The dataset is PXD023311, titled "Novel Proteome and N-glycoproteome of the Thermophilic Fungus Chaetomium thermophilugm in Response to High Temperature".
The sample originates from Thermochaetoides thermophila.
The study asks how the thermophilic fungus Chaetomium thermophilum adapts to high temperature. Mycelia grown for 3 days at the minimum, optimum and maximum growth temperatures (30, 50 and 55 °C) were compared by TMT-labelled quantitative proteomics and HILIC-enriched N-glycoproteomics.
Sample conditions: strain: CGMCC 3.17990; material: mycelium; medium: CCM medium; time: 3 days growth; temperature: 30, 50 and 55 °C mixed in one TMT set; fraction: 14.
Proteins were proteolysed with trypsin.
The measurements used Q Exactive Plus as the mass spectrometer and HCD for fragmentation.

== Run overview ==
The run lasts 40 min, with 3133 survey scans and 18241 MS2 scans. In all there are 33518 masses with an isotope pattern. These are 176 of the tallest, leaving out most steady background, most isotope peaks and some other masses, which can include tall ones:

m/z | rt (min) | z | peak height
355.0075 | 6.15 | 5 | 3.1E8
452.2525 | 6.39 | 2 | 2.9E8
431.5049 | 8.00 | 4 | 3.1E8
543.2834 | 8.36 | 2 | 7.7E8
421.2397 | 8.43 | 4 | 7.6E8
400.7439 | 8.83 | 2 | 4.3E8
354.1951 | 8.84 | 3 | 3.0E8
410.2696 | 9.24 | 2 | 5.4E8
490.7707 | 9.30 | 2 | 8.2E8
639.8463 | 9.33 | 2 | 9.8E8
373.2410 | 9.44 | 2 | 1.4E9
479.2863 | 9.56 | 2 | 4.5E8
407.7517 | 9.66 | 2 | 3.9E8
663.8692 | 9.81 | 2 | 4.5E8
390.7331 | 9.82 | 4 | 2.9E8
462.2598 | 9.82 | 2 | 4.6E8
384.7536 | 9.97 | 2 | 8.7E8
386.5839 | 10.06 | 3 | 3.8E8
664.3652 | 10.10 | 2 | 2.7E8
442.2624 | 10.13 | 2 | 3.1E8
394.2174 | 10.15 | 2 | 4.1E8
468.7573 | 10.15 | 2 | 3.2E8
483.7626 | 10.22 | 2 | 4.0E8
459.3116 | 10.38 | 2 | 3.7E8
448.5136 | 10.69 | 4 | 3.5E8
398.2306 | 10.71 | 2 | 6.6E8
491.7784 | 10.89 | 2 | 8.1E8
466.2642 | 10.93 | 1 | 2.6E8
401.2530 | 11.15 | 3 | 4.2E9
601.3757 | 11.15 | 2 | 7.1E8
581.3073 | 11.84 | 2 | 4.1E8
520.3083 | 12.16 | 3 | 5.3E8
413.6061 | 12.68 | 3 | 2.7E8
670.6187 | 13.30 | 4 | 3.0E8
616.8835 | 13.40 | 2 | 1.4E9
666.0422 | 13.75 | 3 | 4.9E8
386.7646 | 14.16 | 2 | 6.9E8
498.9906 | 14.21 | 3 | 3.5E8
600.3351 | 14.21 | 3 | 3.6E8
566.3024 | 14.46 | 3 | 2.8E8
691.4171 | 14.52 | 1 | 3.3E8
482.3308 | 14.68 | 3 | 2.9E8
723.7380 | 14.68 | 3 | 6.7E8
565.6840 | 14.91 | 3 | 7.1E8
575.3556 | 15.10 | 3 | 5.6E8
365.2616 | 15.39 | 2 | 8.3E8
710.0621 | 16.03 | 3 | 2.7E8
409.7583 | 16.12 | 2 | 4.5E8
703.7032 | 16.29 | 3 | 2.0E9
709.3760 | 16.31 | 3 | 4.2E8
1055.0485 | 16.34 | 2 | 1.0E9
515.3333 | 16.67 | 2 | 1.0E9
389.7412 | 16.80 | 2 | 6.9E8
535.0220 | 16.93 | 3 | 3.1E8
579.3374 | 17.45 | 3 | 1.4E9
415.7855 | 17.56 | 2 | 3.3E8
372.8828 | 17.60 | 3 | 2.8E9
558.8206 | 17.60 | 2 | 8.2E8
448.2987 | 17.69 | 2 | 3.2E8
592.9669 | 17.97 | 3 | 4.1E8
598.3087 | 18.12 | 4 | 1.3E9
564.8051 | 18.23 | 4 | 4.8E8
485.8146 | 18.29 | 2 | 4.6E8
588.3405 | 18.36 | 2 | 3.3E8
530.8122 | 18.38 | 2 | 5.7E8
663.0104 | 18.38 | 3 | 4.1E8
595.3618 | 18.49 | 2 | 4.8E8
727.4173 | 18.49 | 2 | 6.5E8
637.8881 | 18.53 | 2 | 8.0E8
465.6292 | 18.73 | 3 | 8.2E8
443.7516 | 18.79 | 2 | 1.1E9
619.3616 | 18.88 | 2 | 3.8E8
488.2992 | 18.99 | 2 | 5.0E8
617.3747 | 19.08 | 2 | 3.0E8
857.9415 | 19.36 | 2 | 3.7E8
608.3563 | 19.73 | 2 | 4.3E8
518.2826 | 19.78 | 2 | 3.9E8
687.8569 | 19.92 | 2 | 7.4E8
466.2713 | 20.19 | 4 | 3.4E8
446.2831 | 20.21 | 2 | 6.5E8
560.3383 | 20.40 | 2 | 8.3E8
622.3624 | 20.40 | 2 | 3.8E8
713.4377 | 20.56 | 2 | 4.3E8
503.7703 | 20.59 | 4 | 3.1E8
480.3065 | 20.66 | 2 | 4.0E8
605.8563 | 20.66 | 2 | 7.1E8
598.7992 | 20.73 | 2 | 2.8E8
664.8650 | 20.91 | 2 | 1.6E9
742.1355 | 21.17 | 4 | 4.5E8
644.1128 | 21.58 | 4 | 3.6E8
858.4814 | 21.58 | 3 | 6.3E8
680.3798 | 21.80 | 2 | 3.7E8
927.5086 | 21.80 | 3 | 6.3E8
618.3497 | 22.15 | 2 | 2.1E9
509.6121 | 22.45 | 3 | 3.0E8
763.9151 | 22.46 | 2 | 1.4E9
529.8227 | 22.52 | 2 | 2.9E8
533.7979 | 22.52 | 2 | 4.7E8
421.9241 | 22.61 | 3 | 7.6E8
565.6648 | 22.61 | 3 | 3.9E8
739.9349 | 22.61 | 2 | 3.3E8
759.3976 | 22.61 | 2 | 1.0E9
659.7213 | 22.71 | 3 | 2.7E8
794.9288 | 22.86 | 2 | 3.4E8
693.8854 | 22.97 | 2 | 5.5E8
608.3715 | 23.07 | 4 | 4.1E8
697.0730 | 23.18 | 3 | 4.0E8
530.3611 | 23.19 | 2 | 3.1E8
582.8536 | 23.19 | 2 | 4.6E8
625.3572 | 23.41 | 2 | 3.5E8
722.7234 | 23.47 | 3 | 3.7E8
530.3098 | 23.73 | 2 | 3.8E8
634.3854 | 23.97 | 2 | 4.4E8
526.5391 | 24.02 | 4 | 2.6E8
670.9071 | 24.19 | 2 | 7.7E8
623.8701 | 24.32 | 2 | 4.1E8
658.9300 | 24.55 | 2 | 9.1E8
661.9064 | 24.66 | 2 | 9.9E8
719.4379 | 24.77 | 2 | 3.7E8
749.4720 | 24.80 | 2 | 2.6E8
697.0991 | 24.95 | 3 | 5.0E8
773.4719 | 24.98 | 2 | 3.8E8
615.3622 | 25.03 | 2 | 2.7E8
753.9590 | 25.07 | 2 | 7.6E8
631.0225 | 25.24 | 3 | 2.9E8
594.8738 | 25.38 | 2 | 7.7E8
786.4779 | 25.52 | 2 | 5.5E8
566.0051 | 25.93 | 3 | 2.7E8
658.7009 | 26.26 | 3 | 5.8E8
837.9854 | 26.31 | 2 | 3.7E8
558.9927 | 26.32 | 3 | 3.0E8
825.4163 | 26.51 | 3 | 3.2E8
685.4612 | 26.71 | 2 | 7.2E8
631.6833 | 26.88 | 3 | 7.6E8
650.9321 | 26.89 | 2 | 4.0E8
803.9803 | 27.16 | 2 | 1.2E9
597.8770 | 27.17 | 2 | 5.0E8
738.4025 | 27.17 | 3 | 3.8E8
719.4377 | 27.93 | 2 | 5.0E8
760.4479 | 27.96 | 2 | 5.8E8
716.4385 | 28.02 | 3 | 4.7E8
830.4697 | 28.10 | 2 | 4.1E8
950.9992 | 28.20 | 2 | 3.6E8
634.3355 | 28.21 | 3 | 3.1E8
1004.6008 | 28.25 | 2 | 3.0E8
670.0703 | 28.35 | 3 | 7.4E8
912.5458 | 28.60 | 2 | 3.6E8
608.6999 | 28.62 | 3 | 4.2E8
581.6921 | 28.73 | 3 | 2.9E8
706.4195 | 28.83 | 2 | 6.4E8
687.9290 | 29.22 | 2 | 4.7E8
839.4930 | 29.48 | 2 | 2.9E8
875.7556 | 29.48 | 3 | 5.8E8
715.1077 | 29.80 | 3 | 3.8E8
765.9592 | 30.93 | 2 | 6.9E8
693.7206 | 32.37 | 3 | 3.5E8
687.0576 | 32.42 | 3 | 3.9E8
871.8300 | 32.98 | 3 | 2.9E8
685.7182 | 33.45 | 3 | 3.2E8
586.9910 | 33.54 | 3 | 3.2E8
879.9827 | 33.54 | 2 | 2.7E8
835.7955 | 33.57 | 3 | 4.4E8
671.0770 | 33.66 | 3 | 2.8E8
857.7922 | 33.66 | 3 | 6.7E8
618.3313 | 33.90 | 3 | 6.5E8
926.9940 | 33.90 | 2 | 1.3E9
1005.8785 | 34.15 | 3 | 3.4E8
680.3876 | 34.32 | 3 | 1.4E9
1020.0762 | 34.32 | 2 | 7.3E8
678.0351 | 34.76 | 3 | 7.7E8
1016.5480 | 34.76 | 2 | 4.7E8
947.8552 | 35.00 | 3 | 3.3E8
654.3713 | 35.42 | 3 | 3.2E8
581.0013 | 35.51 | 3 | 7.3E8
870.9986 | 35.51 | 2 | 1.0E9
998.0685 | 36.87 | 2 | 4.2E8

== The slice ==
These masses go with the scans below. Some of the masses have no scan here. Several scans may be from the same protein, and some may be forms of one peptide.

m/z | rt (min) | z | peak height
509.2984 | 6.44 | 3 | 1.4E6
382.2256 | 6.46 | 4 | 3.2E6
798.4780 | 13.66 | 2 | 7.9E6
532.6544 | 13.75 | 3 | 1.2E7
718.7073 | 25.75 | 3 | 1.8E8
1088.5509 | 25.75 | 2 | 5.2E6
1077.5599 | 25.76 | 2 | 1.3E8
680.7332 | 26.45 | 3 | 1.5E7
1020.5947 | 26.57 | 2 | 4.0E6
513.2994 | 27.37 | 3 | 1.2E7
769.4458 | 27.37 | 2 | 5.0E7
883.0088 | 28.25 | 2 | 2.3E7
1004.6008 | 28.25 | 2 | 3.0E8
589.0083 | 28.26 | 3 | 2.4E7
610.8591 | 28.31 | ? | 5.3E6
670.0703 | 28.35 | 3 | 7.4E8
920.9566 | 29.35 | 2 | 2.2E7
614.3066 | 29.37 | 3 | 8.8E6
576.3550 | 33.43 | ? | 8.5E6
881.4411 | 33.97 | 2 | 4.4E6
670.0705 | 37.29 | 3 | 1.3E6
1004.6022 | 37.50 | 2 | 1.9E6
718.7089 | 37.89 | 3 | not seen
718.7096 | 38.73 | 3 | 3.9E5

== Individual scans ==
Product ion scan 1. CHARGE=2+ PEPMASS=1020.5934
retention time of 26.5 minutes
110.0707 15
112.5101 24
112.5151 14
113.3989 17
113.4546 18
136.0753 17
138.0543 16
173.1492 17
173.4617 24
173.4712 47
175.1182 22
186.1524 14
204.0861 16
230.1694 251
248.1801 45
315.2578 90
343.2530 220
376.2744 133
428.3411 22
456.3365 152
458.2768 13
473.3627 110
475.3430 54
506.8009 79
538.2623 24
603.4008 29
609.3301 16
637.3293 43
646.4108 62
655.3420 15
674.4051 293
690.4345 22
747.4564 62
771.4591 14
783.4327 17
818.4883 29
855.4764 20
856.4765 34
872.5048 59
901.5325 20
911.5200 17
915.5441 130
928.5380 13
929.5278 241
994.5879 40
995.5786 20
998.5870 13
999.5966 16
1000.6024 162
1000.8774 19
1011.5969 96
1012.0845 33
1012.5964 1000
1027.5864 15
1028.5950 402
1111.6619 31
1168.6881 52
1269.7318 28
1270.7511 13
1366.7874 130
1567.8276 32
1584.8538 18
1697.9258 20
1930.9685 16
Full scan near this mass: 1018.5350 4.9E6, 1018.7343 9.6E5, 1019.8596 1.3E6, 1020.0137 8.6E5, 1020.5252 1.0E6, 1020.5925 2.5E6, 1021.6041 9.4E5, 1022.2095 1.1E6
Ranked matches:
- (tmt)-IIW(diox)PTGVPPAGSQVK(tmt)	strong, 90%
Matched peaks: 230.17 (tag ion), 315.26 (a1), 343.25 (b1), 376.27 (y1), 428.34 (a2), 456.34 (b2), 458.28 (y7(2+)), 475.34 (y2), 506.80 (y8(2+)), 538.26 (internal PPAGSQ), 603.40 (y3), 646.41 (a3), 674.41 (b3), 690.43 (y4), 747.46 (y5), 771.46 (b4), 818.49 (y6), 872.50 (b5), 901.53 (a6), 911.52 (b6-H2O), 915.54 (y7), 929.53 (b6), 994.59 (y8-H2O), 995.58 (y8-NH3), 1000.60 (a7), 1011.60 (parent-H2O(2+)), 1012.08 (parent-NH3(2+)), 1012.60 (y8), 1028.60 (b7), 1111.66 (y9), 1168.69 (y10), 1269.73 (y11), 1366.79 (y12), 1567.83 (y13-NH3), 1584.85 (y13), 1697.93 (y14)

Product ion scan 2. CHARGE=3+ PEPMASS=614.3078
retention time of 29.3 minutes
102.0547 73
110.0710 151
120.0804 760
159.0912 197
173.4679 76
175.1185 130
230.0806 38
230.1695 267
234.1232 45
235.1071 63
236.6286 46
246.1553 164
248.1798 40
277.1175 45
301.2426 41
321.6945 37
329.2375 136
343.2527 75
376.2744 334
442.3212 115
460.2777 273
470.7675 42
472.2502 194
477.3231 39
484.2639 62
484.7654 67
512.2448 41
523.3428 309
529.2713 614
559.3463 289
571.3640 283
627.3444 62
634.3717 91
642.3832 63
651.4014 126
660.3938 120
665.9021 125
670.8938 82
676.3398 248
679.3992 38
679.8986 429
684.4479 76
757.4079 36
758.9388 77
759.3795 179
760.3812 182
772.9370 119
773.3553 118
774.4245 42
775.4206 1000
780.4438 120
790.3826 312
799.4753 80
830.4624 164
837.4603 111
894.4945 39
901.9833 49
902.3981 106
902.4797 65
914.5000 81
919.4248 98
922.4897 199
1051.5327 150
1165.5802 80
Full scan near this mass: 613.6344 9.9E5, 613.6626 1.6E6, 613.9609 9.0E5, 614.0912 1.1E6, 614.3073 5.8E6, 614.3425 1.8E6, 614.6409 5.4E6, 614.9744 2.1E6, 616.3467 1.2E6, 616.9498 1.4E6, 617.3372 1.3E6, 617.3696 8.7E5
Ranked matches:
- (tmt)-VMVTDFENFGPEAR	very strong, 99%
Matched peaks: 102.05 (imm E), 120.08 (imm F), 175.12 (y1), 230.17 (tag ion), 236.63 (y4(2+)), 246.16 (y2), 277.12 (internal FE), 301.24 (a1), 329.24 (b1), 460.28 (b2), 472.25 (y4), 512.24 (y5-NH3), 529.27 (y5), 559.35 (b3), 642.38 (b4-H2O), 660.39 (b4), 676.34 (y6), 757.41 (b5-H2O), 773.36 (y7-NH3), 775.42 (b5), 790.38 (y7), 894.49 (a6), 902.40 (y8-NH3), 919.42 (y8), 922.49 (b6), 1051.53 (b7), 1165.58 (b8)
Probable co-eluting peptide: (tmt)-LVELDDSK(tmt)WEEQFK(tmt), charge 4, m/z 614.09; its peaks: 376.27 (y1), 442.32 (b2), 523.34 (y2), 571.36 (b3), 651.40 (y3), 684.45 (b4), 780.44 (y4), 799.48 (b5), 914.50 (b6)

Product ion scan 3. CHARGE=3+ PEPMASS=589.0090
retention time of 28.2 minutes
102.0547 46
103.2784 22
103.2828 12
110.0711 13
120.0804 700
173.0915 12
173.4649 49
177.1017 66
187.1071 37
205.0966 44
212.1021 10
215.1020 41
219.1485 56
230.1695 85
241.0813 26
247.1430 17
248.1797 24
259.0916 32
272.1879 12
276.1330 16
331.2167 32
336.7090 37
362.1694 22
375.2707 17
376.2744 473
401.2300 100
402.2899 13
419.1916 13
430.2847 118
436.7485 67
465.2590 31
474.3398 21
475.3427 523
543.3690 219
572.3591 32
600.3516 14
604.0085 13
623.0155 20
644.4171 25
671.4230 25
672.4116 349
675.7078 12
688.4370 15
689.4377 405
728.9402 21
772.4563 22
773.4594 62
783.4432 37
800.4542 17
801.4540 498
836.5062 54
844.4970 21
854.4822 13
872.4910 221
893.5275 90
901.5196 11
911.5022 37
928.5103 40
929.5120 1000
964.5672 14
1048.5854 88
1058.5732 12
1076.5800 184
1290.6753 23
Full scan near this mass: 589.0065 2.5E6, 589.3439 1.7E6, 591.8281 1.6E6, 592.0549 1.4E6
Ranked matches:
- (tmt)-TVLEEAGFVDVK(tmt)	very strong, 99%
Matched peaks: 102.05 (imm E), 120.08 (imm F), 177.10 (internal GF-CO), 187.11 (internal VD-CO), 205.10 (internal GF), 215.10 (internal VD), 219.15 (internal FV-CO), 230.17 (tag ion), 241.08 (internal EE-H2O), 247.14 (internal FV), 259.09 (internal EE), 276.13 (internal AGF), 331.22 (b1), 336.71 (y4-NH3(2+)), 362.17 (internal FVD), 376.27 (y1), 402.29 (a2), 419.19 (internal GFVD), 430.28 (b2), 475.34 (y2), 543.37 (b3), 572.36 (y3-H2O), 644.42 (a4), 671.42 (y4-H2O), 672.41 (b4), 689.44 (y4), 773.46 (a5), 783.44 (b5-H2O), 801.45 (b5), 836.51 (y5), 844.50 (a6), 854.48 (b6-H2O), 872.49 (b6), 893.53 (y6), 901.52 (a7), 911.50 (b7-H2O), 929.51 (b7), 964.57 (y7), 1048.59 (a8), 1058.57 (b8-H2O), 1076.58 (b8), 1290.68 (b10)

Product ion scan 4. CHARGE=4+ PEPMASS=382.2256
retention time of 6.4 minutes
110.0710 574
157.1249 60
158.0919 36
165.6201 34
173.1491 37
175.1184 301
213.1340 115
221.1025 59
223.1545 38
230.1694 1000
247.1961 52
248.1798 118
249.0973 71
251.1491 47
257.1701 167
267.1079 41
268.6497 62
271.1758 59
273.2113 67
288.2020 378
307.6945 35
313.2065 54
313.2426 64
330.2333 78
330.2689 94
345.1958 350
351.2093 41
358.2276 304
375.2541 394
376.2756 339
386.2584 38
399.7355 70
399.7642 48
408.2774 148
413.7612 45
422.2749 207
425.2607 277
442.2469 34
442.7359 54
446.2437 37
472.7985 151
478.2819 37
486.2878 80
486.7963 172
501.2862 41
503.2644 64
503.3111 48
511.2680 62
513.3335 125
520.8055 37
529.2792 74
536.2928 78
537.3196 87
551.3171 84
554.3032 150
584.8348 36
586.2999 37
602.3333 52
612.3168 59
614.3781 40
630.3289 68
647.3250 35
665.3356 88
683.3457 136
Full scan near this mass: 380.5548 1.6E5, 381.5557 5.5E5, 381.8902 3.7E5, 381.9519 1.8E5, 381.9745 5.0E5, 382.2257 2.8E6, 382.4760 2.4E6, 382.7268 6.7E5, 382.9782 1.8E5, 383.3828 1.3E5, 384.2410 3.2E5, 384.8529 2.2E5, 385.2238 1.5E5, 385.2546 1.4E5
Ranked matches:
- (tmt)-QQK(tmt)EEHLR	very strong, 99%
Matched peaks: 110.07 (imm H), 158.09 (y1-NH3), 175.12 (y1), 213.13 (y3(2+)), 223.15 (internal HL-CO), 230.17 (tag ion), 249.10 (internal EH-H2O), 251.15 (internal HL), 267.11 (internal EH), 268.65 (y4-H2O(2+)), 271.18 (y2-NH3), 288.20 (y2), 330.23 (a1), 358.23 (b1), 413.76 (b3-NH3(2+)), 422.27 (b3(2+)), 425.26 (y3), 478.28 (b4-NH3(2+)), 486.29 (b2), 486.80 (b4(2+)), 520.81 (y6(2+)), 536.29 (y4-H2O), 551.32 (b5(2+)), 554.30 (y4), 584.83 (y7(2+)), 665.34 (y5-H2O), 683.35 (y5)

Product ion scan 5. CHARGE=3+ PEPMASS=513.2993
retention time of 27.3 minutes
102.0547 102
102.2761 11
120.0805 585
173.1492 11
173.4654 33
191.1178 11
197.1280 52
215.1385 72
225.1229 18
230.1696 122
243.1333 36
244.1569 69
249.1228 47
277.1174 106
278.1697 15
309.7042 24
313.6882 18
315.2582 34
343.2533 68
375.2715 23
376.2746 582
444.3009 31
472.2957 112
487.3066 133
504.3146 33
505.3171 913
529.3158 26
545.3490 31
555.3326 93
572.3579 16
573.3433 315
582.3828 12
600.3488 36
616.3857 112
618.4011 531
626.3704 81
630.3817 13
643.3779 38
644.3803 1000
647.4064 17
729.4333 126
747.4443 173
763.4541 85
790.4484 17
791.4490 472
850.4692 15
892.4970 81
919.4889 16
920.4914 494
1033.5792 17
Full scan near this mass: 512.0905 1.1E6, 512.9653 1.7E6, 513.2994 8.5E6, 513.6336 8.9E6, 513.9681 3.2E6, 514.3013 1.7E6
Ranked matches:
- (tmt)-IETAFELEK(tmt)	very strong, 99%
Matched peaks: 102.05 (imm E), 120.08 (imm F), 215.14 (internal EL-CO), 225.12 (internal EL-H2O), 230.17 (tag ion), 243.13 (internal EL), 244.16 (y2-H2O(2+)), 249.12 (internal FE-CO), 277.12 (internal FE), 309.70 (y3(2+)), 315.26 (a1), 343.25 (b1), 376.27 (y1), 444.30 (a2), 472.30 (b2), 487.31 (y2-H2O), 505.32 (y2), 545.35 (a3), 555.33 (b3-H2O), 573.34 (b3), 616.39 (a4), 618.40 (y3), 626.37 (b4-H2O), 644.38 (b4), 729.43 (y4-H2O), 747.44 (y4), 763.45 (a5), 791.45 (b5), 892.50 (a6), 920.49 (b6), 1033.58 (b7)

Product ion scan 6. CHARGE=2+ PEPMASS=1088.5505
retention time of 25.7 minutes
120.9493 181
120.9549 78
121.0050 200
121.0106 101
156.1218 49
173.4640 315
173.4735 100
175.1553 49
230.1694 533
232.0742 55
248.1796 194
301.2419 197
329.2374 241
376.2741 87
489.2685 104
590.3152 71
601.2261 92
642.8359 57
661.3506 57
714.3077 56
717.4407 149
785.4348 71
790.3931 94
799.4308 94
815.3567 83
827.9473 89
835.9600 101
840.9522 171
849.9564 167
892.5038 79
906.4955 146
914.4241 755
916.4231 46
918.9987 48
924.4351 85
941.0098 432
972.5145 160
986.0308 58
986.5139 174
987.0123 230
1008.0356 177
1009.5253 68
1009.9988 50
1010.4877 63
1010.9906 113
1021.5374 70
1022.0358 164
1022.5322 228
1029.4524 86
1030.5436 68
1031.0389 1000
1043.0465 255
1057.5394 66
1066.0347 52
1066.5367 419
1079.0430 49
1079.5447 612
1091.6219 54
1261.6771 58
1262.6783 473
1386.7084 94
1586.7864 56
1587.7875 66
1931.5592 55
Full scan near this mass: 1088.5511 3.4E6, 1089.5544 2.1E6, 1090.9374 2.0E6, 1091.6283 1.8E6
Ranked matches: no reliable match

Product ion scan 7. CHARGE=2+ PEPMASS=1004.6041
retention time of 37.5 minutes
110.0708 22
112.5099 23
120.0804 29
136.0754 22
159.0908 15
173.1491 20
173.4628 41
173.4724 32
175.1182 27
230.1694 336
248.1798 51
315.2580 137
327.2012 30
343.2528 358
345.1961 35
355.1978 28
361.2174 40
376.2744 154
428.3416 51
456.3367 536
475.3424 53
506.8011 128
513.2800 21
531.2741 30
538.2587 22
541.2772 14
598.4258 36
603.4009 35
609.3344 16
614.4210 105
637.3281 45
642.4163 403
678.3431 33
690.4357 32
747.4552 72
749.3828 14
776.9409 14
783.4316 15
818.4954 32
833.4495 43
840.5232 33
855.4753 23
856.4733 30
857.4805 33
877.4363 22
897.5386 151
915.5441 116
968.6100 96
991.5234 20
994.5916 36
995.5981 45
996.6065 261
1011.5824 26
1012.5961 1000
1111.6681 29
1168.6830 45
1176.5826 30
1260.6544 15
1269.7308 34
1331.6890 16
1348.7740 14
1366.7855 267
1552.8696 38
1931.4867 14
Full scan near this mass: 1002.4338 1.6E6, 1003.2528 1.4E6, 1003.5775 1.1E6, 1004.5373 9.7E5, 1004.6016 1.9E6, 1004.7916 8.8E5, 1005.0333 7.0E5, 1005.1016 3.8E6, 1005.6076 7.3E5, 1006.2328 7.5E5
Compared with scan 1, the neutral mass is about 31.98 Da lighter. Recurring here: scan 1's y6, y7, y8, y8(2+), y9, y10, y11 and y12. Moved by the same mass: that scan's b3 to 642.42, b5 to 840.52, b6 to 897.54, b7 to 996.61, y13 to 1552.87.
Ranked matches:
- (tmt)-IIWPTGVPPAGSQVK(tmt)	very strong, 99%
Matched peaks: 159.09 (imm W), 230.17 (tag ion), 315.26 (a1), 343.25 (b1), 355.20 (internal PTGV), 376.27 (y1), 428.34 (a2), 456.34 (b2), 475.34 (y2), 506.80 (y8(2+)), 538.26 (internal PPAGSQ), 603.40 (y3), 614.42 (a3), 642.42 (b3), 690.44 (y4), 747.46 (y5), 776.94 (y13(2+)), 818.50 (y6), 840.52 (b5), 897.54 (b6), 915.54 (y7), 968.61 (a7), 994.59 (y8-H2O), 995.60 (parent-H2O(2+)), 996.61 (b7), 1012.60 (y8), 1111.67 (y9), 1168.68 (y10), 1269.73 (y11), 1348.77 (y12-H2O), 1366.79 (y12), 1552.87 (y13)

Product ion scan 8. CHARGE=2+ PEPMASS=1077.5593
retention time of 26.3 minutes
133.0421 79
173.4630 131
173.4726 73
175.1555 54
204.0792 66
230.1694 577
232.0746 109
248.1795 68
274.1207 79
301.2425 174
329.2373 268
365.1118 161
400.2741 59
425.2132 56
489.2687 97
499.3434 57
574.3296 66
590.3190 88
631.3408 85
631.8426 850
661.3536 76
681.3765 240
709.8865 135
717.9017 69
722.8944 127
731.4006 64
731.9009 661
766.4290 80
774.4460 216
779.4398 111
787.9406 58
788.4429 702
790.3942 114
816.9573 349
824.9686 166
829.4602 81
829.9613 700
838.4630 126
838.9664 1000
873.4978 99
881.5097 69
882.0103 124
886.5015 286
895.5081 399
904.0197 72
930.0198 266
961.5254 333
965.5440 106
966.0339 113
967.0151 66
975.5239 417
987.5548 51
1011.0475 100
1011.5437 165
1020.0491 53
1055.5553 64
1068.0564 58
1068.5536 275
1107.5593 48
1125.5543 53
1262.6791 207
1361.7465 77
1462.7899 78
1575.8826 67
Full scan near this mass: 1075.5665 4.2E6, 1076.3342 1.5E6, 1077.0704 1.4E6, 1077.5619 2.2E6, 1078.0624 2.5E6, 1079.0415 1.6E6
Ranked matches:
- (tmt)-VC(cam)TAEK(tmt)DVTLTLC(cam)AD	very strong, 99%
Matched peaks: 133.04 (imm C(cam)), 204.08 (internal C(cam)A-CO), 230.17 (tag ion), 232.07 (internal C(cam)A), 274.12 (internal LC(cam)), 301.24 (a1), 329.24 (b1), 365.11 (y3), 489.27 (b2), 590.32 (b3), 631.84 (b7(2+)), 661.35 (b4), 681.38 (b8(2+)), 722.89 (b9-H2O(2+)), 731.90 (b9(2+)), 779.44 (b10-H2O(2+)), 788.44 (b10(2+)), 790.39 (b5), 829.96 (b11-H2O(2+)), 838.97 (b11(2+)), 886.50 (b12-H2O(2+)), 895.51 (b12(2+)), 967.02 (b13-NH3(2+)), 975.52 (b13(2+)), 1011.05 (b14(2+)), 1011.54 (b14(2+) isotope), 1068.55 (parent-H2O(2+)), 1262.68 (b7), 1361.75 (b8), 1462.79 (b9), 1575.88 (b10)

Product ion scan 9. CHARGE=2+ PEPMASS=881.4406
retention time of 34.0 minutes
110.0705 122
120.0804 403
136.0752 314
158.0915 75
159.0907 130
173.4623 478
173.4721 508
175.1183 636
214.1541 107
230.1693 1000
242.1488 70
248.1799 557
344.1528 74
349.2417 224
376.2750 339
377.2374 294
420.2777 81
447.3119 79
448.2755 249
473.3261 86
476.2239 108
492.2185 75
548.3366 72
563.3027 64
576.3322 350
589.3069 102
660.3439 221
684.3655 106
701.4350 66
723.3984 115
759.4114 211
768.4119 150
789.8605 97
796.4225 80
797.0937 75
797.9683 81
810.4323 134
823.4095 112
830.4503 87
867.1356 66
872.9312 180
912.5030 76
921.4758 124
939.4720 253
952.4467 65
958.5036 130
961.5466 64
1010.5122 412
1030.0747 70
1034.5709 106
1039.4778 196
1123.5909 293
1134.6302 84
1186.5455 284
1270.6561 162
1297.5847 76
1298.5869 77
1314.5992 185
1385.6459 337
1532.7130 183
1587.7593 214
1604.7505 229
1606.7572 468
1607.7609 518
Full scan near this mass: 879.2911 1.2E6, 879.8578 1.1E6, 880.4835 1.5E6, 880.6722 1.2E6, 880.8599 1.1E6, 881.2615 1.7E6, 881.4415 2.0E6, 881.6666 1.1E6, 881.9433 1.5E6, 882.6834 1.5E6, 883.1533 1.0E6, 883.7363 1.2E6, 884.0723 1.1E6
Ranked matches:
- (tmt)-FAQFSEALFMADR	very strong, 99%
Matched peaks: 120.08 (imm F), 158.09 (y1-NH3), 175.12 (y1), 230.17 (tag ion), 344.15 (y3-NH3), 349.24 (a1), 377.24 (b1), 420.28 (a2), 448.28 (b2), 492.22 (y4), 548.34 (a3), 576.33 (b3), 723.40 (b4), 810.43 (b5), 823.41 (y7), 872.93 (parent-NH3(2+)), 921.48 (b6-H2O), 939.47 (b6), 952.45 (y8), 1010.51 (b7), 1039.48 (y9), 1123.59 (b8), 1186.55 (y10), 1270.66 (b9), 1297.58 (y11-NH3), 1298.59 (y11-NH3 isotope), 1314.60 (y11), 1385.65 (y12), 1587.76 (b12)

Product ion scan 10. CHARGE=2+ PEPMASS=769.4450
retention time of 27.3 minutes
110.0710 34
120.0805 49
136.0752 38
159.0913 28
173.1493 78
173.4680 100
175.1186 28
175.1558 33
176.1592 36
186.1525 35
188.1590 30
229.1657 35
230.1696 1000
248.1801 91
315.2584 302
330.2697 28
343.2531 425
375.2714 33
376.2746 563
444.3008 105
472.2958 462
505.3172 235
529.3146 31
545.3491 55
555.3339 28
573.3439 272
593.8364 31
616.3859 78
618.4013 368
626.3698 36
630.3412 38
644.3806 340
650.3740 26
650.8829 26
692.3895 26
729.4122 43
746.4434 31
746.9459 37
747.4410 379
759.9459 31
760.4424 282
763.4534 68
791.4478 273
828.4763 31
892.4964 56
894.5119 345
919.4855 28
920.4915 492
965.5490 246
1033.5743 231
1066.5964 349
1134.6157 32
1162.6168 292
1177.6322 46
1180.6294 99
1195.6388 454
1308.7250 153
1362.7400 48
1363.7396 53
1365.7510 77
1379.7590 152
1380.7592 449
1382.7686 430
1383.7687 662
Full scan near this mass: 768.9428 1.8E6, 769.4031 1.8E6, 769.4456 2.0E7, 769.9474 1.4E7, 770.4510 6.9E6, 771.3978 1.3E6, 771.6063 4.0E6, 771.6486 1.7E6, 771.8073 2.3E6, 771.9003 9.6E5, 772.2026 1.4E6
The same neutral mass as scan 5, at another charge and at about the same time. The peaks in common include that scan's b4, b5, b6, b7, y1, y2, y3 and y4.
Ranked matches:
- (tmt)-IETAFELEK(tmt)	very strong, 99%
Matched peaks: 120.08 (imm F), 230.17 (tag ion), 315.26 (a1), 343.25 (b1), 376.27 (y1), 444.30 (a2), 472.30 (b2), 505.32 (y2), 545.35 (a3), 555.33 (b3-H2O), 573.34 (b3), 616.39 (a4), 618.40 (y3), 626.37 (b4-H2O), 644.38 (b4), 747.44 (y4), 760.44 (parent-H2O(2+)), 763.45 (a5), 791.45 (b5), 892.50 (a6), 894.51 (y5), 920.49 (b6), 965.55 (y6), 1033.57 (b7), 1066.60 (y7), 1134.62 (a8), 1162.62 (b8), 1177.63 (y8-H2O), 1195.64 (y8)

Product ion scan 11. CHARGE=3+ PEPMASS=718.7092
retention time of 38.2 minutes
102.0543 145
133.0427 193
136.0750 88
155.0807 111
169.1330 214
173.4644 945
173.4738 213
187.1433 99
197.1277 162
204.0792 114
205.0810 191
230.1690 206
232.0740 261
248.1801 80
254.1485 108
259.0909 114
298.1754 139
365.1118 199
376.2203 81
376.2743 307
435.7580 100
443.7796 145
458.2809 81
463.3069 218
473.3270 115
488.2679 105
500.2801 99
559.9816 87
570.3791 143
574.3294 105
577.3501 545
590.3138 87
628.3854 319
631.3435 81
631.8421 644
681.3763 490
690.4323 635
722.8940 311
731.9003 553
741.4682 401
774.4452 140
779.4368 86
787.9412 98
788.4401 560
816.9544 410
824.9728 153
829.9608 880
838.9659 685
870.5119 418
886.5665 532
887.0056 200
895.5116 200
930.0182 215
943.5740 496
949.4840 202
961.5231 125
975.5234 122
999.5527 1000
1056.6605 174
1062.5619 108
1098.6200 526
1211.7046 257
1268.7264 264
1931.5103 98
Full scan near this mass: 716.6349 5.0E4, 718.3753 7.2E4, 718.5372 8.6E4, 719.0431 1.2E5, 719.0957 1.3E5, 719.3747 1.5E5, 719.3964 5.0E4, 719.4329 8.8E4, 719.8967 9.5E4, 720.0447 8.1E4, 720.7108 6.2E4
The same neutral mass as scan 8, in a different charge state, but 12 min later. Recurring here: scan 8's b7(2+), b8(2+), b9(2+), b10(2+), b11(2+), b12(2+), b13(2+) and y3.
Ranked matches:
- (tmt)-VC(cam)TAEK(tmt)DVTLTLC(cam)AD	very strong, 99%
Matched peaks: 102.05 (imm E), 133.04 (imm C(cam)), 205.08 (y2), 230.17 (tag ion), 365.11 (y3), 574.33 (b6(2+)), 590.31 (b3), 631.84 (b7(2+)), 681.38 (b8(2+)), 722.89 (b9-H2O(2+)), 731.90 (b9(2+)), 779.44 (b10-H2O(2+)), 788.44 (b10(2+)), 829.96 (b11-H2O(2+)), 838.97 (b11(2+)), 895.51 (b12(2+)), 975.52 (b13(2+))

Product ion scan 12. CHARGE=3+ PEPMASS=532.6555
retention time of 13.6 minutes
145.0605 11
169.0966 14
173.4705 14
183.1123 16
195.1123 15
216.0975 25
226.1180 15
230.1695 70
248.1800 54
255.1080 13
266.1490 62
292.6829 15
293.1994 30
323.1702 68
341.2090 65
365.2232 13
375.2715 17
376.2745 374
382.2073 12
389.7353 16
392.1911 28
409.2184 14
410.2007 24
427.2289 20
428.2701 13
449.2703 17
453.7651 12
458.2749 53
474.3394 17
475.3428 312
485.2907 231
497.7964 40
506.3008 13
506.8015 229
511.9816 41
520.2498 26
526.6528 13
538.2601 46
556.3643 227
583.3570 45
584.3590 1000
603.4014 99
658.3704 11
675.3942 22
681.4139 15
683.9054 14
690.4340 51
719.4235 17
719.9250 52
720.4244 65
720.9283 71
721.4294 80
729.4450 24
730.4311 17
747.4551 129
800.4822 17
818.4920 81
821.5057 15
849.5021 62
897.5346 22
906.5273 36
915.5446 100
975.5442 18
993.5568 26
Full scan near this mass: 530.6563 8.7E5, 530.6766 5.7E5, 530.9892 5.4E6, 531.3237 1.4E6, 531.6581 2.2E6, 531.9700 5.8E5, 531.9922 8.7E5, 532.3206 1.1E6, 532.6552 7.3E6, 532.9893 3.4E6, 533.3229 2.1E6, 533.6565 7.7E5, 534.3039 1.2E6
Relative to scan 7, the neutral mass is about 412.25 Da lighter. Shared peaks include scan 7's y1, y2, y3, y4, y5, y6, y7 and y8(2+). Moved by the same mass: that scan's b5 to 428.27 (b2 here), b6 to 485.29 (b3 here), b7 to 584.36 (b4 here).
Ranked matches:
- (tmt)-PTGVPPAGSQVK(tmt)	very strong, 99%
Matched peaks: 145.06 (internal GS), 169.10 (internal PA), 195.11 (internal PP), 216.10 (internal SQ), 226.12 (internal PAG), 230.17 (tag ion), 266.15 (internal PPA), 323.17 (internal PPAG), 365.22 (y5-H2O(2+)), 376.27 (y1), 410.20 (internal PPAGS), 428.27 (b2), 449.27 (y7-H2O(2+)), 458.27 (y7(2+)), 475.34 (y2), 485.29 (b3), 497.80 (y8-H2O(2+)), 506.80 (y8(2+)), 526.65 (parent-H2O(3+)), 538.26 (internal PPAGSQ), 556.36 (a4), 584.36 (b4), 603.40 (y3), 681.41 (b5), 690.43 (y4), 729.45 (y5-H2O), 730.43 (y5-NH3), 747.46 (y5), 800.48 (y6-H2O), 818.49 (y6), 821.51 (a7), 849.50 (b7), 897.53 (y7-H2O), 906.53 (b8), 915.54 (y7), 975.54 (b9-H2O), 993.56 (b9)

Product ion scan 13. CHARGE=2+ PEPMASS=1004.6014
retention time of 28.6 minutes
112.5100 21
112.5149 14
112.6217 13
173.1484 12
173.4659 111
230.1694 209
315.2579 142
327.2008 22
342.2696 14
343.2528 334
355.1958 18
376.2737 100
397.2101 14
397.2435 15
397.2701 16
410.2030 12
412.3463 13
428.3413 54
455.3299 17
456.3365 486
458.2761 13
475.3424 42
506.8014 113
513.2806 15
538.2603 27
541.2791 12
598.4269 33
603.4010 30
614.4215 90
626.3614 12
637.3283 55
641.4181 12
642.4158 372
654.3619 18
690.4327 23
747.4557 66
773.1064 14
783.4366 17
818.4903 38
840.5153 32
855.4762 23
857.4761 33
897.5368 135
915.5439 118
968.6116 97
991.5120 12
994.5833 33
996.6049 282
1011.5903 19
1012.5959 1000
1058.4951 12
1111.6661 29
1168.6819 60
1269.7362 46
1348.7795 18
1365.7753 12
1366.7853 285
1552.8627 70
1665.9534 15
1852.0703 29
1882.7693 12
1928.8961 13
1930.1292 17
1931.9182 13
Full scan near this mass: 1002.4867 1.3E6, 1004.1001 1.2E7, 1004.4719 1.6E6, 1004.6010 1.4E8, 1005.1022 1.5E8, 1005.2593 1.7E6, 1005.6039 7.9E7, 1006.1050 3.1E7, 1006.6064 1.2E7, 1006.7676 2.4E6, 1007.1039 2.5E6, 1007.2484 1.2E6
The same precursor as scan 7, but 9 min earlier. The peaks in common include that scan's y7, y8, y8(2+), y9, y10, y11, y12 and y13.
Ranked matches:
- (tmt)-IIWPTGVPPAGSQVK(tmt)	very strong, 99%
Matched peaks: 230.17 (tag ion), 315.26 (a1), 343.25 (b1), 355.20 (internal PTGV), 376.27 (y1), 410.20 (internal PPAGS), 428.34 (a2), 456.34 (b2), 458.28 (y7(2+)), 475.34 (y2), 506.80 (y8(2+)), 538.26 (internal PPAGSQ), 603.40 (y3), 614.42 (a3), 626.36 (y11-H2O(2+)), 642.42 (b3), 690.43 (y4), 747.46 (y5), 818.49 (y6), 840.52 (b5), 897.54 (b6), 915.54 (y7), 968.61 (a7), 994.58 (y8-H2O), 996.60 (b7), 1012.60 (y8), 1111.67 (y9), 1168.68 (y10), 1269.74 (y11), 1348.78 (y12-H2O), 1366.79 (y12), 1552.86 (y13), 1665.95 (y14)

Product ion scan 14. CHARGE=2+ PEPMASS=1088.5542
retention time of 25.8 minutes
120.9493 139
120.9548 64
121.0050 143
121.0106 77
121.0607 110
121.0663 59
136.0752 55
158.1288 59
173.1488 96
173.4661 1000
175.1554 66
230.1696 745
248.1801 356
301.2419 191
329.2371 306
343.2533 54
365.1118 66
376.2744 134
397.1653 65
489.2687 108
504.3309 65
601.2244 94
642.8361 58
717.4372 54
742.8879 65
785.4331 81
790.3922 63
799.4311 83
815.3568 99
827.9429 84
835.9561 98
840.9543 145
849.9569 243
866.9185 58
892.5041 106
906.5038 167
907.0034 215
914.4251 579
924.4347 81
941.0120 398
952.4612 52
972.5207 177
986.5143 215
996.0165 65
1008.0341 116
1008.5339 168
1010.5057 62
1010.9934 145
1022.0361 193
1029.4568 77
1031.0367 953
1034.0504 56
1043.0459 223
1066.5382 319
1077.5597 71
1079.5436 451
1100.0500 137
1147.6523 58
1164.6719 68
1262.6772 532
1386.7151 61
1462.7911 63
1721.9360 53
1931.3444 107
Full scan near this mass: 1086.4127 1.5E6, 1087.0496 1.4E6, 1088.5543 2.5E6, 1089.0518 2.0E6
Ranked matches: unknown

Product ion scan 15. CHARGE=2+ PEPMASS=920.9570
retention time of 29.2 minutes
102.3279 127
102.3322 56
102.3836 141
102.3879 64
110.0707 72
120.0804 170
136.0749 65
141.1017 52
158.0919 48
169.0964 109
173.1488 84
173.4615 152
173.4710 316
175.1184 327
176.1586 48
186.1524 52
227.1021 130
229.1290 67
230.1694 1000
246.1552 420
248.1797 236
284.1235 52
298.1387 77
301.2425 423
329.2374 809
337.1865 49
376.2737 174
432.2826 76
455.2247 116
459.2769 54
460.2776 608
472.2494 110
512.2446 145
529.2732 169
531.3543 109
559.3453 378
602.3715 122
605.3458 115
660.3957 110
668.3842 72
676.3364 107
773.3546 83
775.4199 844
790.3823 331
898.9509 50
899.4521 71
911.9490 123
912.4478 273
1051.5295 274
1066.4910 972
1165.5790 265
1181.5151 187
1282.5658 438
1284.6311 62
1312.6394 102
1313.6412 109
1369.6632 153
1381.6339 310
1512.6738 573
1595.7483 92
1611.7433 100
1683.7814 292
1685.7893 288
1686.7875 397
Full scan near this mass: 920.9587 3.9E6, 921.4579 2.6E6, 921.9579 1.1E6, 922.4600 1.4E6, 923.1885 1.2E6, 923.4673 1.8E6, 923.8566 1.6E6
The same neutral mass as scan 2, in a different charge state and at about the same time. Shared peaks include scan 2's b7, b8, y1, y2, y4, y5, y6 and y7.
Ranked matches:
- (tmt)-VMVTDFENFGPEAR	very strong, 99%
Matched peaks: 120.08 (imm F), 158.09 (y1-NH3), 175.12 (y1), 227.10 (internal PE), 229.13 (y2-NH3), 230.17 (tag ion), 246.16 (y2), 284.12 (internal GPE), 298.14 (internal PEA), 301.24 (a1), 329.24 (b1), 432.28 (a2), 455.22 (y4-NH3), 460.28 (b2), 472.25 (y4), 512.24 (y5-NH3), 529.27 (y5), 531.35 (a3), 559.35 (b3), 660.40 (b4), 676.34 (y6), 773.35 (y7-NH3), 775.42 (b5), 790.38 (y7), 911.95 (parent-H2O(2+)), 912.45 (parent-NH3(2+)), 1051.53 (b7), 1066.49 (y9), 1165.58 (b8), 1181.52 (y10), 1282.57 (y11), 1312.64 (b9), 1313.64 (b9 isotope), 1369.66 (b10), 1381.63 (y12), 1512.67 (y13), 1595.75 (b12)

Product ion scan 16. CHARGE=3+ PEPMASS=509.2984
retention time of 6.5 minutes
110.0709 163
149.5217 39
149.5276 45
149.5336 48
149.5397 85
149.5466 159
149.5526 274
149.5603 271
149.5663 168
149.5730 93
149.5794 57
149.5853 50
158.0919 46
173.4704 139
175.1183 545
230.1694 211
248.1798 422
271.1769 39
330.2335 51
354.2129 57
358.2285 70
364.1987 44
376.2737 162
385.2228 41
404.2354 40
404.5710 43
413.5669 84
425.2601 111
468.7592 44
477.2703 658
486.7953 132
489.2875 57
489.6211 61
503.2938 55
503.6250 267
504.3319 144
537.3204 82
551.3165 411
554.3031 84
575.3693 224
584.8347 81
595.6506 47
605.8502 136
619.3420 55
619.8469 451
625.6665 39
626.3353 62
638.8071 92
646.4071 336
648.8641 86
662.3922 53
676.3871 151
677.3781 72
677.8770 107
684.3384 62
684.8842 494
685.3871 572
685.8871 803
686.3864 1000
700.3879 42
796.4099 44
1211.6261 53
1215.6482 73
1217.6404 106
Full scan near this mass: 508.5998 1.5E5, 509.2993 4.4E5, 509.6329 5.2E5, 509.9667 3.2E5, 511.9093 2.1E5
Same neutral mass as scan 4, in a different charge state and at about the same time. Recurring here: that scan's b1, b4(2+), b5(2+), y1, y3, y4 and y7(2+).
Ranked matches:
- (tmt)-QQK(tmt)EEHLR	very strong, 99%
Matched peaks: 110.07 (imm H), 158.09 (y1-NH3), 175.12 (y1), 230.17 (tag ion), 271.18 (y2-NH3), 330.23 (a1), 358.23 (b1), 425.26 (y3), 486.80 (b4(2+)), 503.29 (parent-H2O(3+)), 503.63 (parent-NH3(3+)), 551.32 (b5(2+)), 554.30 (y4), 584.83 (y7(2+)), 619.85 (b6(2+)), 676.39 (b7(2+))

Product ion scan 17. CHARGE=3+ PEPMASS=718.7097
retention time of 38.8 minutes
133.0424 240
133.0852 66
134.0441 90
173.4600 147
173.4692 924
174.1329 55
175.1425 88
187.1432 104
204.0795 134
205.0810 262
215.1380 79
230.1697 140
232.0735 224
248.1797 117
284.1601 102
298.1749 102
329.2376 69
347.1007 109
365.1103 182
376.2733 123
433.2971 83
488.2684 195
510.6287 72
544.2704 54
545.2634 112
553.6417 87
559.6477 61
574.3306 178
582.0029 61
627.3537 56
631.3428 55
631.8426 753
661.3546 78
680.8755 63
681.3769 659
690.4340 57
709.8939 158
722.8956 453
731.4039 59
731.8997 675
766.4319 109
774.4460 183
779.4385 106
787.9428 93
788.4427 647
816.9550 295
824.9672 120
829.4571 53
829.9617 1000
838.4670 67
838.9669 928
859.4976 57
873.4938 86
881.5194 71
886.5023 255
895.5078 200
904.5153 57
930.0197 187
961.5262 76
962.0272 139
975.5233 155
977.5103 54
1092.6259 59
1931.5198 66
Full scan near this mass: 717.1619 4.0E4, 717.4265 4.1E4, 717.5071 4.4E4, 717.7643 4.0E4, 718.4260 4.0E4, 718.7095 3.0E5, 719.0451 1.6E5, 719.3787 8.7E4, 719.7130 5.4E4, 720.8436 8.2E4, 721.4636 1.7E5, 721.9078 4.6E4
The same precursor as scan 11. Shared peaks include that scan's b8(2+), b9(2+), b10(2+), b11(2+), b12(2+), b13(2+), y2 and y3.
Ranked matches:
- (tmt)-VC(cam)TAEK(tmt)DVTLTLC(cam)AD	very strong, 99%
Matched peaks: 133.04 (imm C(cam)), 134.04 (y1), 187.14 (internal TL-CO), 204.08 (internal C(cam)A-CO), 205.08 (y2), 215.14 (internal TL), 230.17 (tag ion), 232.07 (internal C(cam)A), 329.24 (b1), 347.10 (y3-H2O), 365.11 (y3), 574.33 (b6(2+)), 631.84 (b7(2+)), 661.35 (b4), 681.38 (b8(2+)), 722.90 (b9-H2O(2+)), 731.90 (b9(2+)), 779.44 (b10-H2O(2+)), 788.44 (b10(2+)), 829.96 (b11-H2O(2+)), 838.97 (b11(2+)), 886.50 (b12-H2O(2+)), 895.51 (b12(2+)), 975.52 (b13(2+))

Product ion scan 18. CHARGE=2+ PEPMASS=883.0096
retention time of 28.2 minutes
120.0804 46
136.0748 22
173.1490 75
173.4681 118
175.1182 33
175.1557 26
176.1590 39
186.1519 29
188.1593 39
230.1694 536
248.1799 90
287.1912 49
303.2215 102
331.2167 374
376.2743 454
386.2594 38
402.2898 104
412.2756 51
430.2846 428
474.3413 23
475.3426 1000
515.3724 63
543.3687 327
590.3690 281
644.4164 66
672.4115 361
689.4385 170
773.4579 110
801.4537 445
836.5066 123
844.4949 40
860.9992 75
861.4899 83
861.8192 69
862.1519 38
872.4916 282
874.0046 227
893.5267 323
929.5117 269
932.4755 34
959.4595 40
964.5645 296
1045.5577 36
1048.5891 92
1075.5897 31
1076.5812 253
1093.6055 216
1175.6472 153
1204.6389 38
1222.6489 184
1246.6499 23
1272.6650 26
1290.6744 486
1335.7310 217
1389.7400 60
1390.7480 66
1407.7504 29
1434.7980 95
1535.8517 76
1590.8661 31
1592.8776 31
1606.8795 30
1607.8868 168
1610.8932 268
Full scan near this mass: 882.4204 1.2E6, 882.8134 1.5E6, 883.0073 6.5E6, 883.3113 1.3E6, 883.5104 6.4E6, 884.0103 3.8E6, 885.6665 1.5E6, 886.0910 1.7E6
The same neutral mass as scan 3, at another charge and at about the same time. Shared peaks include scan 3's b8, b10, y1, y2, y4, y5, y6 and y7.
Ranked matches:
- (tmt)-TVLEEAGFVDVK(tmt)	very strong, 99%
Matched peaks: 120.08 (imm F), 230.17 (tag ion), 303.22 (a1), 331.22 (b1), 376.27 (y1), 402.29 (a2), 412.28 (b2-H2O), 430.28 (b2), 475.34 (y2), 515.37 (a3), 543.37 (b3), 590.37 (y3), 644.42 (a4), 672.41 (b4), 689.44 (y4), 773.46 (a5), 801.45 (b5), 836.51 (y5), 844.49 (a6), 872.49 (b6), 874.00 (parent-H2O(2+)), 893.53 (y6), 929.51 (b7), 964.56 (y7), 1048.59 (a8), 1075.59 (y8-H2O), 1076.58 (b8), 1093.61 (y8), 1175.65 (b9), 1204.64 (y9-H2O), 1222.65 (y9), 1272.67 (b10-H2O), 1290.67 (b10), 1335.73 (y10), 1389.74 (b11), 1390.75 (b11 isotope), 1434.80 (y11)

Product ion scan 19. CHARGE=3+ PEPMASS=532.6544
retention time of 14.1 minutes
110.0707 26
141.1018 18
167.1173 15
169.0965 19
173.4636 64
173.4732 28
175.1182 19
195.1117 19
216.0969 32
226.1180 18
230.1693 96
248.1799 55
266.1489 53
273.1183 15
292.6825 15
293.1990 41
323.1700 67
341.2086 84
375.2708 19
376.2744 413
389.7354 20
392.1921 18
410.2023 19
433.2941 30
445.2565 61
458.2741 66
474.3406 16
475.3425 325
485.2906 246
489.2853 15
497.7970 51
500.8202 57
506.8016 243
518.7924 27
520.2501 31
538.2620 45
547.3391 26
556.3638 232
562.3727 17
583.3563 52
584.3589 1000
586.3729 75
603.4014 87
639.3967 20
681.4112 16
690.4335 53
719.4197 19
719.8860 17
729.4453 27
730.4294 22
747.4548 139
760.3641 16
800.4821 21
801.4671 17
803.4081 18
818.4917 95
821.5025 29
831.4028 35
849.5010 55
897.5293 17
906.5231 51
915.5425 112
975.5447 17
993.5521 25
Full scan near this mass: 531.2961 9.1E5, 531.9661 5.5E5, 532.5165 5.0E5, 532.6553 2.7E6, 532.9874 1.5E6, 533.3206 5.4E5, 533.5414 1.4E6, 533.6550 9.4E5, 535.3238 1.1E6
Same precursor as scan 12. Recurring here: that scan's y2, y3, y4, y5, y6, y7, y7(2+) and y8(2+).
Ranked matches:
- (tmt)-PTGVPPAGSQVK(tmt)	very strong, 99%
Matched peaks: 141.10 (internal PA-CO), 167.12 (internal PP-CO), 169.10 (internal PA), 195.11 (internal PP), 216.10 (internal SQ), 226.12 (internal PAG), 230.17 (tag ion), 266.15 (internal PPA), 273.12 (internal GSQ), 323.17 (internal PPAG), 376.27 (y1), 410.20 (internal PPAGS), 458.27 (y7(2+)), 475.34 (y2), 485.29 (b3), 497.80 (y8-H2O(2+)), 506.80 (y8(2+)), 538.26 (internal PPAGSQ), 556.36 (a4), 584.36 (b4), 586.37 (y3-NH3), 603.40 (y3), 681.41 (b5), 690.43 (y4), 729.45 (y5-H2O), 730.43 (y5-NH3), 747.45 (y5), 800.48 (y6-H2O), 801.47 (y6-NH3), 818.49 (y6), 821.50 (a7), 849.50 (b7), 897.53 (y7-H2O), 906.52 (b8), 915.54 (y7), 975.54 (b9-H2O), 993.55 (b9)

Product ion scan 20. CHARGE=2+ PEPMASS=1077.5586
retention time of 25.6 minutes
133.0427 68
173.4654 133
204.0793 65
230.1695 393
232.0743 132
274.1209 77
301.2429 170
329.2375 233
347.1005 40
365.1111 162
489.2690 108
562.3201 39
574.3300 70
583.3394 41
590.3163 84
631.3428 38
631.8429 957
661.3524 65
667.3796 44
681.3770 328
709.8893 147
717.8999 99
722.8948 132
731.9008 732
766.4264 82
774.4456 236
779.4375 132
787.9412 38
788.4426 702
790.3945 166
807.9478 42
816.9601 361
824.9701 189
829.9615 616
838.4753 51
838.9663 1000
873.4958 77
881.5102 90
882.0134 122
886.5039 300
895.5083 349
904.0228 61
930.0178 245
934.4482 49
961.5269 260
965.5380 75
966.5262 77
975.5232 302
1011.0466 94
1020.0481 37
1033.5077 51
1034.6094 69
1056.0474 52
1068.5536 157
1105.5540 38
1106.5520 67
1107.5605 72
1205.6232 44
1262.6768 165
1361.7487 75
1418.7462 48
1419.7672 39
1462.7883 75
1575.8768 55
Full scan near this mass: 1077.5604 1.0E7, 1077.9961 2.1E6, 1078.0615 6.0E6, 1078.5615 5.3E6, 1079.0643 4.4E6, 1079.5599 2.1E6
The same precursor as scan 8. Recurring here: that scan's b9(2+), b10, b10(2+), b11(2+), b12(2+), b13(2+), b14(2+) and y3.
Ranked matches:
- (tmt)-VC(cam)TAEK(tmt)DVTLTLC(cam)AD	very strong, 99%
Matched peaks: 133.04 (imm C(cam)), 204.08 (internal C(cam)A-CO), 230.17 (tag ion), 232.07 (internal C(cam)A), 274.12 (internal LC(cam)), 301.24 (a1), 329.24 (b1), 347.10 (y3-H2O), 365.11 (y3), 489.27 (b2), 562.32 (a3), 590.32 (b3), 631.84 (b7(2+)), 661.35 (b4), 681.38 (b8(2+)), 722.89 (b9-H2O(2+)), 731.90 (b9(2+)), 779.44 (b10-H2O(2+)), 788.44 (b10(2+)), 790.39 (b5), 829.96 (b11-H2O(2+)), 838.97 (b11(2+)), 886.50 (b12-H2O(2+)), 895.51 (b12(2+)), 966.53 (b13-H2O(2+)), 975.52 (b13(2+)), 1011.05 (b14(2+)), 1068.55 (parent-H2O(2+)), 1262.68 (b7), 1361.75 (b8), 1462.79 (b9), 1575.88 (b10)

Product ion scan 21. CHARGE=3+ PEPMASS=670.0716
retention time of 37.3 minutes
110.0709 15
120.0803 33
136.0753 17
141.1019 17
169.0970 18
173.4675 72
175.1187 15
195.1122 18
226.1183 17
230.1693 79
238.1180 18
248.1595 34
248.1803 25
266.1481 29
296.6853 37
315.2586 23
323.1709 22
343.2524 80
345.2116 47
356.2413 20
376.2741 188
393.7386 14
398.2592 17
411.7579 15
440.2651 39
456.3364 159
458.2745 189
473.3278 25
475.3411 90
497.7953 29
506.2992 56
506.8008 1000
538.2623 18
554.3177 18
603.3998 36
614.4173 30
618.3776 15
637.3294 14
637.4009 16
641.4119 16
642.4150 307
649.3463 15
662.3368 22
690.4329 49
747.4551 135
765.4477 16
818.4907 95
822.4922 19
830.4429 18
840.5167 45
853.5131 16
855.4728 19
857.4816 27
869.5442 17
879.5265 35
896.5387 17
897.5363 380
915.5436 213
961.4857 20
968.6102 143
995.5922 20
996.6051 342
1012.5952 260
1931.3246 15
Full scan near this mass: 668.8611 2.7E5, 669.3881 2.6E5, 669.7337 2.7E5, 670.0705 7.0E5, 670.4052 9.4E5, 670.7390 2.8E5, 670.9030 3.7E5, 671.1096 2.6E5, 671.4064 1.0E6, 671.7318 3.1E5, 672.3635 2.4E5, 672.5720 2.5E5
The same neutral mass as scan 7, in a different charge state and at about the same time. Shared peaks include that scan's y2, y3, y4, y5, y6, y7, y8 and y8(2+).
Ranked matches:
- (tmt)-IIWPTGVPPAGSQVK(tmt)	very strong, 99%
Matched peaks: 141.10 (internal PA-CO), 169.10 (internal PA), 195.11 (internal PP), 226.12 (internal PAG), 230.17 (tag ion), 266.15 (internal PPA), 315.26 (a1), 323.17 (internal PPAG), 343.25 (b1), 376.27 (y1), 456.34 (b2), 458.27 (y7(2+)), 475.34 (y2), 497.80 (y8-H2O(2+)), 506.80 (y8(2+)), 538.26 (internal PPAGSQ), 603.40 (y3), 614.42 (a3), 642.42 (b3), 690.43 (y4), 747.46 (y5), 818.49 (y6), 840.52 (b5), 869.54 (a6), 879.53 (b6-H2O), 897.54 (b6), 915.54 (y7), 968.61 (a7), 996.61 (b7), 1012.60 (y8)

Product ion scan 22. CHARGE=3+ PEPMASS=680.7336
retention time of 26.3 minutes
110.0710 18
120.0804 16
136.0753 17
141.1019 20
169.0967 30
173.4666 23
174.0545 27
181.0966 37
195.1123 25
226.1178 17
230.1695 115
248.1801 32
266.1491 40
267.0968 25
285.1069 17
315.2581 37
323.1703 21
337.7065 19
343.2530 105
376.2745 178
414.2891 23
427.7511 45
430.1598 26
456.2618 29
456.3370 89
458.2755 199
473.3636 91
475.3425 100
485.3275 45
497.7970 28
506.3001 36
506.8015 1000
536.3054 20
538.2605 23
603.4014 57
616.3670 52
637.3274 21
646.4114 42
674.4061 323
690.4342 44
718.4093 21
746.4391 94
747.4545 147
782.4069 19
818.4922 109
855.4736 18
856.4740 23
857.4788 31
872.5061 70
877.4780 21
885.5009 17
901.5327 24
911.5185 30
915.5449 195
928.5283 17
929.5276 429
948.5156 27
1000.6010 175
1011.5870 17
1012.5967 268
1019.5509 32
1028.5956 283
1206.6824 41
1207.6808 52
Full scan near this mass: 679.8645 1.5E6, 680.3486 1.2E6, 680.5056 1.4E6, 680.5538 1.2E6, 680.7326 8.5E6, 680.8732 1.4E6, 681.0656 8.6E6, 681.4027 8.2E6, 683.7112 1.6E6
The same neutral mass as scan 1, at another charge and at about the same time. Recurring here: scan 1's y3, y4, y5, y6, y7, y7(2+), y8 and y8(2+).
Ranked matches:
- (tmt)-IIW(diox)PTGVPPAGSQVK(tmt)	strong, 90%
Matched peaks: 141.10 (internal PA-CO), 169.10 (internal PA), 195.11 (internal PP), 226.12 (internal PAG), 230.17 (tag ion), 266.15 (internal PPA), 315.26 (a1), 323.17 (internal PPAG), 343.25 (b1), 376.27 (y1), 456.34 (b2), 458.28 (y7(2+)), 475.34 (y2), 497.80 (y8-H2O(2+)), 506.80 (y8(2+)), 538.26 (internal PPAGSQ), 603.40 (y3), 646.41 (a3), 674.41 (b3), 690.43 (y4), 747.45 (y5), 818.49 (y6), 872.51 (b5), 901.53 (a6), 911.52 (b6-H2O), 915.54 (y7), 929.53 (b6), 1000.60 (a7), 1012.60 (y8), 1028.60 (b7)

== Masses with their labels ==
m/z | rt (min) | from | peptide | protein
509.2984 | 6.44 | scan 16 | (tmt)-QQK(tmt)EEHLR | Pre-mRNA-processing protein 45 (G0SF87)
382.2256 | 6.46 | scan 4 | (tmt)-QQK(tmt)EEHLR | Pre-mRNA-processing protein 45 (G0SF87)
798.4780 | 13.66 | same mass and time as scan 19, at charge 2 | (tmt)-PTGVPPAGSQVK(tmt) | Bys1 family protein (G0S763)
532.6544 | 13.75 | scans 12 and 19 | (tmt)-PTGVPPAGSQVK(tmt) | Bys1 family protein (G0S763)
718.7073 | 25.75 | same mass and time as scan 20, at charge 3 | (tmt)-VC(cam)TAEK(tmt)DVTLTLC(cam)AD | Bys1 family protein (G0S763)
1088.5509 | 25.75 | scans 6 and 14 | no label | -
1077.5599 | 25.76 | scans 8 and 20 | (tmt)-VC(cam)TAEK(tmt)DVTLTLC(cam)AD | Bys1 family protein (G0S763)
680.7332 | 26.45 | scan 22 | (tmt)-IIW(diox)PTGVPPAGSQVK(tmt) | Bys1 family protein (G0S763)
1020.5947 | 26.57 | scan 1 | (tmt)-IIW(diox)PTGVPPAGSQVK(tmt) | Bys1 family protein (G0S763)
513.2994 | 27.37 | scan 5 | (tmt)-IETAFELEK(tmt) | S-adenosyl-L-methionine-dependent methyltransferase (G0S7Y2)
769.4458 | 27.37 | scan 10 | (tmt)-IETAFELEK(tmt) | S-adenosyl-L-methionine-dependent methyltransferase (G0S7Y2)
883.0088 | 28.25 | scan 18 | (tmt)-TVLEEAGFVDVK(tmt) | S-adenosyl-L-methionine-dependent methyltransferase (G0S7Y2)
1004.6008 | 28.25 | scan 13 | (tmt)-IIWPTGVPPAGSQVK(tmt) | Bys1 family protein (G0S763)
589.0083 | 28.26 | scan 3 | (tmt)-TVLEEAGFVDVK(tmt) | S-adenosyl-L-methionine-dependent methyltransferase (G0S7Y2)
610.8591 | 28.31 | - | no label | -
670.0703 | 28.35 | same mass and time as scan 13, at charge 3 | (tmt)-IIWPTGVPPAGSQVK(tmt) | Bys1 family protein (G0S763)
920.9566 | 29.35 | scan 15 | (tmt)-VMVTDFENFGPEAR | S-adenosyl-L-methionine-dependent methyltransferase (G0S7Y2)
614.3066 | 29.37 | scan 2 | (tmt)-VMVTDFENFGPEAR | S-adenosyl-L-methionine-dependent methyltransferase (G0S7Y2)
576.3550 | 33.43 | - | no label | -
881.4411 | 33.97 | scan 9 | (tmt)-FAQFSEALFMADR | Pre-mRNA-processing protein 45 (G0SF87)
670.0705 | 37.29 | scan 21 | (tmt)-IIWPTGVPPAGSQVK(tmt) | Bys1 family protein (G0S763)
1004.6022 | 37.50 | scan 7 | (tmt)-IIWPTGVPPAGSQVK(tmt) | Bys1 family protein (G0S763)
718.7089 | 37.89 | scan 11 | (tmt)-VC(cam)TAEK(tmt)DVTLTLC(cam)AD | Bys1 family protein (G0S763)
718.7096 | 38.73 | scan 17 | (tmt)-VC(cam)TAEK(tmt)DVTLTLC(cam)AD | Bys1 family protein (G0S763)

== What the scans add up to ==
- Scans 1, 7, 8, 11, 12, 13, 17, 19, 20, 21 and 22: 3 peptides of Bys1 family protein (CTHT_0027570, G0S763, Chaetomium thermophilum). These scans cover residues 126-155 of its 155 residues.
- Scans 2, 3, 5, 10, 15 and 18: 3 peptides of S-adenosyl-L-methionine-dependent methyltransferase (CTHT_0037410, G0S7Y2, Chaetomium thermophilum). These scans cover residues 158-171 and 194-214 of its 241 residues.
- Scans 4, 9 and 16: 2 peptides of Pre-mRNA-processing protein 45 (CTHT_0061180, G0SF87, Chaetomium thermophilum). These scans cover residues 294-306 and 328-335 of its 578 residues.